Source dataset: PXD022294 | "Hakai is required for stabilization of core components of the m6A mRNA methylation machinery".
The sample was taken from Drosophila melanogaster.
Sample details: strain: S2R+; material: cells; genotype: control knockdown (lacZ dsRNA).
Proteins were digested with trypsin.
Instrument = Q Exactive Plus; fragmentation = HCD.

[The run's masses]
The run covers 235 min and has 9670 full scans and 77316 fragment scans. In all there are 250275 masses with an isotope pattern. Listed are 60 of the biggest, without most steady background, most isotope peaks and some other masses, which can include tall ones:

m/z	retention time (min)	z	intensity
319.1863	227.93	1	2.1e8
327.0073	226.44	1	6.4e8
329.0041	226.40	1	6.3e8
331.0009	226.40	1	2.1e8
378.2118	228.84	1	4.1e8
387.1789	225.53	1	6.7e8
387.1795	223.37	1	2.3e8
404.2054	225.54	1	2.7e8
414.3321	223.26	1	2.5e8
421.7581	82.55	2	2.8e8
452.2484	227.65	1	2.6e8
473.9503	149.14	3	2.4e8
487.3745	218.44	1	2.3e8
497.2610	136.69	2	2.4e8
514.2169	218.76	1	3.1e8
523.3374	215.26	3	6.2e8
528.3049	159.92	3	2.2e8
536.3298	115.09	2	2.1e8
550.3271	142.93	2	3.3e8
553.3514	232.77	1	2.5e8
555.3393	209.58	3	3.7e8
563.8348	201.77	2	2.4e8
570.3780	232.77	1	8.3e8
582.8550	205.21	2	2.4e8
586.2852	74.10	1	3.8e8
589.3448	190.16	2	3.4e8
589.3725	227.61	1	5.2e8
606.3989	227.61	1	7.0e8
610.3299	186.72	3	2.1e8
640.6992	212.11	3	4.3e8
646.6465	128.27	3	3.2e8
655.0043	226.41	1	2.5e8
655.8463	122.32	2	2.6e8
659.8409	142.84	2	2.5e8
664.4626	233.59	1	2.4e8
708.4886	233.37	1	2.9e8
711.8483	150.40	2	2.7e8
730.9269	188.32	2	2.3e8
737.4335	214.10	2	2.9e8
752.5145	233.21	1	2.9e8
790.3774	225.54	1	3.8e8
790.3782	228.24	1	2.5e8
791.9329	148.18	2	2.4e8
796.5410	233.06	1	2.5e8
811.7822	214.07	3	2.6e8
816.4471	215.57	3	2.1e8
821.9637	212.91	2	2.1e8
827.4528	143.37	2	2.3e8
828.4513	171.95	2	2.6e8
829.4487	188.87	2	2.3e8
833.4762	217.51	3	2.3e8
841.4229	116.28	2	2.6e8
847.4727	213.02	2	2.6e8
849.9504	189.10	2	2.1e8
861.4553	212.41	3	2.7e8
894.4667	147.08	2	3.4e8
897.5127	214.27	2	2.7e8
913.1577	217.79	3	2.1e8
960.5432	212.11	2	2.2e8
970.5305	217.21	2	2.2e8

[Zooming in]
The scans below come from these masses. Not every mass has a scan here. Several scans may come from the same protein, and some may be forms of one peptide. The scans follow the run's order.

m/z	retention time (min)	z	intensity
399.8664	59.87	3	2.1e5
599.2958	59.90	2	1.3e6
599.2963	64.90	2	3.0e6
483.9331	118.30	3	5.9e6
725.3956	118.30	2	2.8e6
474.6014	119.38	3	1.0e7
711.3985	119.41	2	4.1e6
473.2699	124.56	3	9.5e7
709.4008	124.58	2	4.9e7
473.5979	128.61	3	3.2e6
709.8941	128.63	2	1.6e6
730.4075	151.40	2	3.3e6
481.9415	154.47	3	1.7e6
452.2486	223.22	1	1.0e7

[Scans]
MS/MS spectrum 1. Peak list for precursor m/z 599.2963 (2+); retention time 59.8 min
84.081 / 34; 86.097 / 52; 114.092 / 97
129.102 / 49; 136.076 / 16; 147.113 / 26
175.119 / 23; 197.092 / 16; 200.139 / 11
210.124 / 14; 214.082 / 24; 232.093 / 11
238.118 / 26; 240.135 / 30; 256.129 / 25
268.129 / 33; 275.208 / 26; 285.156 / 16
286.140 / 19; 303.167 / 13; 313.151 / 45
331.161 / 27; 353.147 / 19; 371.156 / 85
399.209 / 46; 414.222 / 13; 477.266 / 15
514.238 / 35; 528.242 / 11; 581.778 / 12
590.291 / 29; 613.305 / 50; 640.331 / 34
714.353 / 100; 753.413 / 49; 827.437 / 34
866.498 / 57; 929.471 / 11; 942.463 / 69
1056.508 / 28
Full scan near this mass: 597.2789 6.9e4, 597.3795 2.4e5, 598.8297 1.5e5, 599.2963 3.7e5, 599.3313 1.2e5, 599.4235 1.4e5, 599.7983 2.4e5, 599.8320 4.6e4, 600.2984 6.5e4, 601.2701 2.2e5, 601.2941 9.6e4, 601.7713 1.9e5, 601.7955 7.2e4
Sequences that fit:
1. [Acetyl]-VNDLTVDHSR	highly likely
From: Staphylococcal nuclease domain-containing protein 1 (Tudor-SN, Q9W0S7)
Identified fragments:
L/I immonium	86.097
a1	114.092
y1	175.119
b2-H2O	238.118
b2	256.129
b3-H2O	353.147
b3	371.156
y3	399.209
y7++	414.222
y4	514.238
precursor-H2O++	590.291
y5	613.305
y6	714.353
y7	827.437
y8	942.463
y9	1056.508

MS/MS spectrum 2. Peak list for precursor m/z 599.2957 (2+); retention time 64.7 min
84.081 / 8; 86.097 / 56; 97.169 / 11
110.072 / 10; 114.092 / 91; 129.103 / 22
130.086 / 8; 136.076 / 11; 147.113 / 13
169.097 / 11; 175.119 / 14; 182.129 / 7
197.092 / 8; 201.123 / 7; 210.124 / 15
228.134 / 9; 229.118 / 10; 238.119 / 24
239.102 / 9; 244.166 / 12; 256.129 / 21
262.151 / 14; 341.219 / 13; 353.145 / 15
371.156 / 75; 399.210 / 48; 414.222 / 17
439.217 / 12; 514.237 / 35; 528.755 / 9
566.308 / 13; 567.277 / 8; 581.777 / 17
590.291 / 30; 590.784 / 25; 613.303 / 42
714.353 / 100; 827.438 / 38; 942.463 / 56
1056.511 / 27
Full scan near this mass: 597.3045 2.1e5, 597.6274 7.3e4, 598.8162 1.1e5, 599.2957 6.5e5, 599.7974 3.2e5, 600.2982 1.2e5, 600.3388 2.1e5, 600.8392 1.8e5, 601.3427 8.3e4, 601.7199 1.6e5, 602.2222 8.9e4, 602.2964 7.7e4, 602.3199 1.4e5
Same precursor as scan 1, but 5 min later. The peaks in common include that scan's y3, y4, y5, y6, y7, y7++, y8 and y9.
Sequences that fit:
1. [Acetyl]-VNDLTVDHSR	more likely than not
From: Staphylococcal nuclease domain-containing protein 1 (Tudor-SN, Q9W0S7), if the peptide is right
Identified fragments:
L/I immonium	86.097
H immonium	110.072
a1	114.092
y1	175.119
int. TV	201.123
a2	228.134
int. DL	229.118
b2-H2O	238.119
b2-NH3	239.102
b2	256.129
y2	262.151
b3-H2O	353.145
b3	371.156
y3	399.210
y7++	414.222
y4	514.237
y9++	528.755
b5-H2O	567.277
precursor-H2O++	590.291
precursor-NH3++	590.784
y5	613.303
y6	714.353
y7	827.438
y8	942.463
y9	1056.511

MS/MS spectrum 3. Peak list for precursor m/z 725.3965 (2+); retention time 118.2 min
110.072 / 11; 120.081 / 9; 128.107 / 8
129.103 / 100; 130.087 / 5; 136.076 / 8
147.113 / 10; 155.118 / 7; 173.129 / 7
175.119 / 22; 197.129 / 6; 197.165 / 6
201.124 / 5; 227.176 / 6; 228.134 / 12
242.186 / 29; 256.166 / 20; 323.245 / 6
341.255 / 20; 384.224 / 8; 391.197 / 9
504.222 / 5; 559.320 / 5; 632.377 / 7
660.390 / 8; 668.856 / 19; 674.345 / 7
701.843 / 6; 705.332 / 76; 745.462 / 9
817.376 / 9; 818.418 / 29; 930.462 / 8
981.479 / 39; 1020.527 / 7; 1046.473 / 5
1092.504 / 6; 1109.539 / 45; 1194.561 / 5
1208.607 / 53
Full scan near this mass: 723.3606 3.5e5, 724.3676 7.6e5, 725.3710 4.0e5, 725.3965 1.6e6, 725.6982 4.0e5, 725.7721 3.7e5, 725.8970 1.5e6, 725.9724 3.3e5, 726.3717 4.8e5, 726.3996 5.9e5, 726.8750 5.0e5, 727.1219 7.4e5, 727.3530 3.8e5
Sequences that fit:
1. IKVQYLPSW[Dioxidation]QR	highly likely
From: Staphylococcal nuclease domain-containing protein 1 (Tudor-SN, Q9W0S7)
Identified fragments:
Y immonium	136.076
y1	175.119
int. VQ	228.134
b2	242.186
b3-H2O	323.245
b3	341.255
int. VQY	391.197
y3-NH3	504.222
b5	632.377
y10++	668.856
y5	705.332
b6	745.462
y6	818.418
y7	981.479
y8-NH3	1092.504
y8	1109.539
y9	1208.607

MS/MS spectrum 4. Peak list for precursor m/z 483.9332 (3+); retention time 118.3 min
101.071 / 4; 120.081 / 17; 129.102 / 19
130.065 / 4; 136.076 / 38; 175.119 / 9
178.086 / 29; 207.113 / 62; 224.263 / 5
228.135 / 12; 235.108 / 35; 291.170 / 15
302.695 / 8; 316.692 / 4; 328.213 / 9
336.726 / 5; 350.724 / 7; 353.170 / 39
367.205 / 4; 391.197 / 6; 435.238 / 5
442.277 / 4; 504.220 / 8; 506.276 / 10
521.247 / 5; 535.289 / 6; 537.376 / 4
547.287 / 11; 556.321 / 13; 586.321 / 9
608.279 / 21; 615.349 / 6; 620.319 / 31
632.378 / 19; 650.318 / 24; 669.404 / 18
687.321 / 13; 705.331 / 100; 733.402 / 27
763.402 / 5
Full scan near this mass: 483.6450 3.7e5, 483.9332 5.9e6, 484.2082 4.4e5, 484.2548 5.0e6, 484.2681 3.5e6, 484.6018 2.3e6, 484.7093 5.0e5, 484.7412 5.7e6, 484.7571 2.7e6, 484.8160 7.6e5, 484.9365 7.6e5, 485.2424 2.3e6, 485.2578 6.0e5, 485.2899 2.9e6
Same neutral mass as scan 3, in a different charge state and at about the same time. Recurring here: that scan's b5, y1 and y5.
Sequences that fit:
1. IKVQYLPSW[Dioxidation]QR	highly likely
From: Staphylococcal nuclease domain-containing protein 1 (Tudor-SN, Q9W0S7)
Identified fragments:
Q immonium	101.071
Y immonium	136.076
y1	175.119
b5++	316.692
y5++	353.170
int. VQY	391.197
y3-NH3	504.220
y3	521.247
y4	608.279
b5-NH3	615.349
b5	632.378
y5-H2O	687.321
y5	705.331

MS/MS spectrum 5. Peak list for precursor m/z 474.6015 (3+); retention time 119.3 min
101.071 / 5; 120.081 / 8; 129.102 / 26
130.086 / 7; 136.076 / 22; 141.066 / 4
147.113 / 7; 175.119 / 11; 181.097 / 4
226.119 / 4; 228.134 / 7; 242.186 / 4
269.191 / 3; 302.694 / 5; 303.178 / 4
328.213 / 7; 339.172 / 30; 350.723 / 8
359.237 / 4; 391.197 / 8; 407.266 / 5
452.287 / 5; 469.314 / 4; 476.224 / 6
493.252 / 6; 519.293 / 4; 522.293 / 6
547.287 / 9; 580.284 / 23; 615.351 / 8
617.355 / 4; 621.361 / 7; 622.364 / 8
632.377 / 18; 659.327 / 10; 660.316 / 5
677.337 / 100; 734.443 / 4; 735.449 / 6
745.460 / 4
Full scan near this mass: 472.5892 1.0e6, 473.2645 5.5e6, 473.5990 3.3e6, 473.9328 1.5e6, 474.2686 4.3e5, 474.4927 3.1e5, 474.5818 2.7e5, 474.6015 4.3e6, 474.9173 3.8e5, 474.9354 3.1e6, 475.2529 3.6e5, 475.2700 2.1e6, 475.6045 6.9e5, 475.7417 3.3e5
Compared with scan 4, this peptide measures about 28.00 Da lighter. Recurring here: scan 4's b5 and y1. Shifted by that mass, divided by the ion's charge: that scan's y3 to 493.252, y4 to 580.284, y5 to 677.337, y5++ to 339.172.
Sequences that fit:
1. IKVQYLPSW[Trp->Kynurenin]QR	highly likely
From: Staphylococcal nuclease domain-containing protein 1 (Tudor-SN, Q9W0S7)
Identified fragments:
Q immonium	101.071
Y immonium	136.076
y1	175.119
int. VQ	228.134
b2	242.186
y2	303.178
y5++	339.172
int. VQY	391.197
b4-NH3	452.287
b4	469.314
y3-NH3	476.224
y3	493.252
int. KVQY	519.293
y4	580.284
b5-NH3	615.351
b5	632.377
y5-H2O	659.327
y5-NH3	660.316
y5	677.337
b6	745.460

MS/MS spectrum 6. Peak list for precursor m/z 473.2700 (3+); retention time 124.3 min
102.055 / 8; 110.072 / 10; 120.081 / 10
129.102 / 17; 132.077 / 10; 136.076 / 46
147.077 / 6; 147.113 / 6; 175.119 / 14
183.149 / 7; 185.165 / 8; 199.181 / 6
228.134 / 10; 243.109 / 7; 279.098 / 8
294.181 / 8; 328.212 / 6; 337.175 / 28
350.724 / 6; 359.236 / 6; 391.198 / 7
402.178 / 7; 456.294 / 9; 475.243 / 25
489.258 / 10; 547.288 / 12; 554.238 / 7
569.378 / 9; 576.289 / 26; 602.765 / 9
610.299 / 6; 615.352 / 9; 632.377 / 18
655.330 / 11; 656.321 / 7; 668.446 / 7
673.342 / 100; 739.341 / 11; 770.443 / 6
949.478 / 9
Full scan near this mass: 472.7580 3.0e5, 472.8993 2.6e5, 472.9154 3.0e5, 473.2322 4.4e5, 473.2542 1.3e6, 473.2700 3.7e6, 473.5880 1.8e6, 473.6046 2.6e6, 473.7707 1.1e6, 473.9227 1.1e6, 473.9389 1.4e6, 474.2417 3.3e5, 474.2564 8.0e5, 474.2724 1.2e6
Relative to scan 5, the neutral mass is about 3.99 Da lighter. Shared peaks include that scan's b5 and y1. Moved by the same mass, divided by the ion's charge: scan 5's y3 to 489.258, y4 to 576.289, y5 to 673.342, y5++ to 337.175.
Sequences that fit:
1. IKVQYLPSWQR	almost certain
From: Staphylococcal nuclease domain-containing protein 1 (Tudor-SN, Q9W0S7)
Identified fragments:
Y immonium	136.076
y1	175.119
int. VQ	228.134
y5++	337.175
int. VQY	391.198
int. SWQ	402.178
y3	489.258
y4	576.289
b5-NH3	615.352
b5	632.377
y5-H2O	655.330
y5-NH3	656.321
y5	673.342

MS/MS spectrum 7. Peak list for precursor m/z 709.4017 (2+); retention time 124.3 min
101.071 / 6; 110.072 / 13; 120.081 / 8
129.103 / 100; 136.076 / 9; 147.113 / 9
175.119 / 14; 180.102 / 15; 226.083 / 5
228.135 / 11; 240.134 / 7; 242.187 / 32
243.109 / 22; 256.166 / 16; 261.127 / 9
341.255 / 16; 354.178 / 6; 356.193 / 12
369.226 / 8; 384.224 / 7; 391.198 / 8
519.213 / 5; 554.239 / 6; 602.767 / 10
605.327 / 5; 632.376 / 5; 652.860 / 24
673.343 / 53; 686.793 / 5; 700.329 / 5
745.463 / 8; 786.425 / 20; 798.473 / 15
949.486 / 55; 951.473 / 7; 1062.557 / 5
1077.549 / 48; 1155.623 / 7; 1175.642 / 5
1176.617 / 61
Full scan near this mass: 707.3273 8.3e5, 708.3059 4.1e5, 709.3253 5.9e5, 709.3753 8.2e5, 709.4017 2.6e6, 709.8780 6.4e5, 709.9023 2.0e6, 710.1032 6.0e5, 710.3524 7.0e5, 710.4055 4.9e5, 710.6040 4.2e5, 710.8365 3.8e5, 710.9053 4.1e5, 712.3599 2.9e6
Same neutral mass as scan 6, at another charge and at about the same time. The peaks in common include that scan's b5, y1 and y5.
Sequences that fit:
1. IKVQYLPSWQR	almost certain
From: Staphylococcal nuclease domain-containing protein 1 (Tudor-SN, Q9W0S7)
Identified fragments:
Q immonium	101.071
Y immonium	136.076
y1	175.119
int. VQ	228.135
b2	242.187
b3	341.255
int. VQY	391.198
b5	632.376
y10++	652.860
y5	673.343
b6	745.463
y6	786.425
y7	949.486
y8	1077.549
y9	1176.617

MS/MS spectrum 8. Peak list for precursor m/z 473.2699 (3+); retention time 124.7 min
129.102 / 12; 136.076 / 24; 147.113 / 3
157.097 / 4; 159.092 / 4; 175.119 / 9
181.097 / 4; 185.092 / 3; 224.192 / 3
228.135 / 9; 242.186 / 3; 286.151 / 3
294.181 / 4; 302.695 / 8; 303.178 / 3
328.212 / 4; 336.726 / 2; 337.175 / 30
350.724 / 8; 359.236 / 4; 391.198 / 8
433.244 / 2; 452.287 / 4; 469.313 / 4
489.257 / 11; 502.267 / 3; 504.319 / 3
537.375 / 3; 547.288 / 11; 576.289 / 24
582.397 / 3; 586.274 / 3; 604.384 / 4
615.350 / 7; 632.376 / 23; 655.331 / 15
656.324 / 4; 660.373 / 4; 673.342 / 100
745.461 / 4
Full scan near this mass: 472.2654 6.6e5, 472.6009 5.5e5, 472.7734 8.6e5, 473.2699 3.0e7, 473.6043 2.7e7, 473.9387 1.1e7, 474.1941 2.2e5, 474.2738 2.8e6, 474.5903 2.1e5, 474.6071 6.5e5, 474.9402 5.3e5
Same precursor as scan 6 and at about the same time. The peaks in common include scan 6's b5, y1, y3, y4, y5 and y5++.
Sequences that fit:
1. IKVQYLPSWQR	almost certain
From: Staphylococcal nuclease domain-containing protein 1 (Tudor-SN, Q9W0S7)
Identified fragments:
Y immonium	136.076
int. PS-CO	157.097
W immonium	159.092
y1	175.119
int. PS	185.092
int. VQ	228.135
b2	242.186
y2-NH3	286.151
y2	303.178
y5++	337.175
int. VQY	391.198
b4-NH3	452.287
b4	469.313
y3	489.257
int. QYLP	502.267
y4	576.289
a5	604.384
b5-NH3	615.350
b5	632.376
y5-H2O	655.331
y5	673.342
b6	745.461

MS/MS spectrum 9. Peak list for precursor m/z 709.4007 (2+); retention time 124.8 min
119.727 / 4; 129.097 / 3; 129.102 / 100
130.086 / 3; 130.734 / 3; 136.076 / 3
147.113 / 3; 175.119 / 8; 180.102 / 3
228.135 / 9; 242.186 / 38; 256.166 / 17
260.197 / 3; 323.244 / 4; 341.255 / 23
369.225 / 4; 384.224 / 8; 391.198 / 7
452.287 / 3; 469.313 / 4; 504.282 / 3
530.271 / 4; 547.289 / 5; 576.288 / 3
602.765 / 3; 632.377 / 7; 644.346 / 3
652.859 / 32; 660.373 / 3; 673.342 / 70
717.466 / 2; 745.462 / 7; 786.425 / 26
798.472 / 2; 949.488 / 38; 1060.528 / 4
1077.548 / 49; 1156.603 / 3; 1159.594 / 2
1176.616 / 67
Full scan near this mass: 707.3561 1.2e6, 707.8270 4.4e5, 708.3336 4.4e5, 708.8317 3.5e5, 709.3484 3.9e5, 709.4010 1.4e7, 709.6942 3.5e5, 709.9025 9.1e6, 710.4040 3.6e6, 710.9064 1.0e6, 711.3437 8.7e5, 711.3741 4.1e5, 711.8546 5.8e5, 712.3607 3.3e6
Same neutral mass as scan 8, in a different charge state and at about the same time. Recurring here: that scan's b2, b4, b5, b6, y1, y4 and y5.
Sequences that fit:
1. IKVQYLPSWQR	almost certain
From: Staphylococcal nuclease domain-containing protein 1 (Tudor-SN, Q9W0S7)
Identified fragments:
Y immonium	136.076
y1	175.119
int. VQ	228.135
b2	242.186
b3-H2O	323.244
b3	341.255
int. VQY	391.198
b4-NH3	452.287
b4	469.313
int. VQYL	504.282
y8-H2O++	530.271
y4	576.288
b5	632.377
y10-NH3++	644.346
y10++	652.859
y5	673.342
a6	717.466
b6	745.462
y6	786.425
y7	949.488
y8-NH3	1060.528
y8	1077.548
y9-NH3	1159.594
y9	1176.616

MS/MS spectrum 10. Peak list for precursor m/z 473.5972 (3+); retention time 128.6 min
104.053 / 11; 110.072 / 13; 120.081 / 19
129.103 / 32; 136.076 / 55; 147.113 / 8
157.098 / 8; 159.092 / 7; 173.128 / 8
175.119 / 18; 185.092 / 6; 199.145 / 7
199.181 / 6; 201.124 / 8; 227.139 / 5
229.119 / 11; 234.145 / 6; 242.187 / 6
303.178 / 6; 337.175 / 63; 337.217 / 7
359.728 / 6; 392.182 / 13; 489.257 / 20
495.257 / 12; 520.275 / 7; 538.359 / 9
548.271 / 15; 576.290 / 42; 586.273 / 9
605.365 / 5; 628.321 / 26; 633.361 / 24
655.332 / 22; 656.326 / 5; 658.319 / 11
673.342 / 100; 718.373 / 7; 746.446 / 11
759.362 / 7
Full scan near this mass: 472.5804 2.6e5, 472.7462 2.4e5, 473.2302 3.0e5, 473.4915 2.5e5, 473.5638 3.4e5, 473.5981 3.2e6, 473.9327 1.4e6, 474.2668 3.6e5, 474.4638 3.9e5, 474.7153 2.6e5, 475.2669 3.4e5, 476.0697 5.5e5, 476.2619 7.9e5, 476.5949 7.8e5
Compared with scan 7, the neutral mass is about 0.98 Da heavier. Shared peaks include scan 7's b2, y1 and y5. Shifted by that mass: that scan's b5 to 633.361, b6 to 746.446.
Sequences that fit:
1. IKVQ[Deamidated]YLPSWQR	highly likely
From: Staphylococcal nuclease domain-containing protein 1 (Tudor-SN, Q9W0S7)
Identified fragments:
Y immonium	136.076
int. PS-CO	157.098
W immonium	159.092
y1	175.119
int. PS	185.092
int. VQ[Deamidated]-CO	201.124
b4-NH3++	227.139
int. VQ[Deamidated]	229.119
b2	242.187
y2	303.178
y5++	337.175
int. VQ[Deamidated]Y	392.182
y3	489.257
int. KVQ[Deamidated]Y	520.275
y4	576.290
a5	605.365
b5	633.361
y5-H2O	655.332
y5	673.342
b6	746.446

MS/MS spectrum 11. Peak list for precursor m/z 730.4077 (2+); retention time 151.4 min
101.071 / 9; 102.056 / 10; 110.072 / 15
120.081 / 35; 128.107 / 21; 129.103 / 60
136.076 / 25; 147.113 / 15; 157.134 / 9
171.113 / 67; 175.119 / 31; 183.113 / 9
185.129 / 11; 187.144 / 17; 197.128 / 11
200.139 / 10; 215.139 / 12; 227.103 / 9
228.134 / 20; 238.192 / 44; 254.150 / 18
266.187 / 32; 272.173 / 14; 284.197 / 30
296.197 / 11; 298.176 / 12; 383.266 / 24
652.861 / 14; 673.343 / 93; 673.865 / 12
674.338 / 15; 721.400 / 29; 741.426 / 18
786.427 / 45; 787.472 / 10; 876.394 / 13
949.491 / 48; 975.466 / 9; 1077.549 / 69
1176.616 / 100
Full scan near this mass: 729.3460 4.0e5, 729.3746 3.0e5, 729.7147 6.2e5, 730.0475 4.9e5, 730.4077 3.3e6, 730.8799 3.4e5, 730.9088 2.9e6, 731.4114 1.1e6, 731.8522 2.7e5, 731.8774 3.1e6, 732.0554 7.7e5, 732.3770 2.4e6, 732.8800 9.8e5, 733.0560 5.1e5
Against scan 7, this peptide measures about 42.01 Da heavier. Shared peaks include that scan's y1, y5, y6, y7, y8, y9 and y10++. Moved by the same mass: that scan's b2 to 284.197, b3 to 383.266, b6 to 787.472.
Sequences that fit:
1. [Acetyl]-IKVQYLPSWQR	more likely than not
From: Staphylococcal nuclease domain-containing protein 1 (Tudor-SN, Q9W0S7), if the peptide is right
Identified fragments:
Q immonium	101.071
a1	128.107
Y immonium	136.076
y1	175.119
int. VQ-CO	200.139
int. VQ	228.134
b2-H2O	266.187
b2	284.197
int. LPS	298.176
b3	383.266
y10++	652.861
y5	673.343
precursor-H2O++	721.400
y6	786.427
b6	787.472
y7	949.491
y8	1077.549
y9	1176.616

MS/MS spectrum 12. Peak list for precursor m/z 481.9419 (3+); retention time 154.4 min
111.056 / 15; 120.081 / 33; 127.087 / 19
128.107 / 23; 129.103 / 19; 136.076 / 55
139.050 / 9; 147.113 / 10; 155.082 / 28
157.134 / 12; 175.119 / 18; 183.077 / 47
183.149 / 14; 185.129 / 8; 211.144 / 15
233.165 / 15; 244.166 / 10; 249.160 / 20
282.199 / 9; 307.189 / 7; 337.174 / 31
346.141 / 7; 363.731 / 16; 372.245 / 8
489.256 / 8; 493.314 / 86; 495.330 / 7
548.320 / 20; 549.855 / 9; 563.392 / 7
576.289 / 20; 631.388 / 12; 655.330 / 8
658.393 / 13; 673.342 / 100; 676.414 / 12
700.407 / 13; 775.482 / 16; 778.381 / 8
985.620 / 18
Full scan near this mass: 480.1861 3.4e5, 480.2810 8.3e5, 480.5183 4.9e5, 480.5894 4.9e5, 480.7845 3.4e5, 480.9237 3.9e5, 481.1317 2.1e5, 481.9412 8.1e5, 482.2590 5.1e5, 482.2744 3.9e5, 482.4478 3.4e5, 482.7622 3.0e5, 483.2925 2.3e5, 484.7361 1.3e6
Compared with scan 7, the neutral mass is about 26.02 Da heavier. Recurring here: that scan's y1 and y5. Moved by the same mass: that scan's b5 to 658.393.
Sequences that fit:
1. [Delta:H(2)C(2)]-IKVQYLPSWQR	more likely than not
From: Staphylococcal nuclease domain-containing protein 1 (Tudor-SN, Q9W0S7), if the peptide is right
Identified fragments:
Y immonium	136.076
y1	175.119
y5++	337.174
y3	489.256
b4	495.330
y4	576.289
y5-H2O	655.330
b5	658.393
y5	673.342

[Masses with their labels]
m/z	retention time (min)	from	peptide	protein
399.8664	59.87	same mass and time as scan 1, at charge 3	[Acetyl]-VNDLTVDHSR	Tudor-SN
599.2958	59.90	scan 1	[Acetyl]-VNDLTVDHSR	Tudor-SN
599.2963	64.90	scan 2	[Acetyl]-VNDLTVDHSR (uncertain)	Tudor-SN, if the peptide is right
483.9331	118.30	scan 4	IKVQYLPSW[Dioxidation]QR	Tudor-SN
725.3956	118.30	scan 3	IKVQYLPSW[Dioxidation]QR	Tudor-SN
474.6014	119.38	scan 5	IKVQYLPSW[Trp->Kynurenin]QR	Tudor-SN
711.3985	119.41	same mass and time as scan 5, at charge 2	IKVQYLPSW[Trp->Kynurenin]QR	Tudor-SN
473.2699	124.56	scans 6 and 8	IKVQYLPSWQR	Tudor-SN
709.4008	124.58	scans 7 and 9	IKVQYLPSWQR	Tudor-SN
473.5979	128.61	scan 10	IKVQ[Deamidated]YLPSWQR	Tudor-SN
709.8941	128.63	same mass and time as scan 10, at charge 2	IKVQ[Deamidated]YLPSWQR	Tudor-SN
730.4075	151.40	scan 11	[Acetyl]-IKVQYLPSWQR (uncertain)	Tudor-SN, if the peptide is right
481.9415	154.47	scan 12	[Delta:H(2)C(2)]-IKVQYLPSWQR (uncertain)	Tudor-SN, if the peptide is right
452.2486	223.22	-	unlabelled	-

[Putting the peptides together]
- Scans 1, 3, 4, 5, 6, 7, 8, 9 and 10: 2 peptides of Staphylococcal nuclease domain-containing protein 1 (Tudor-SN, Q9W0S7). These scans cover residues 513-533 of its 926 residues. Scans 2, 11 and 12 may belong here too.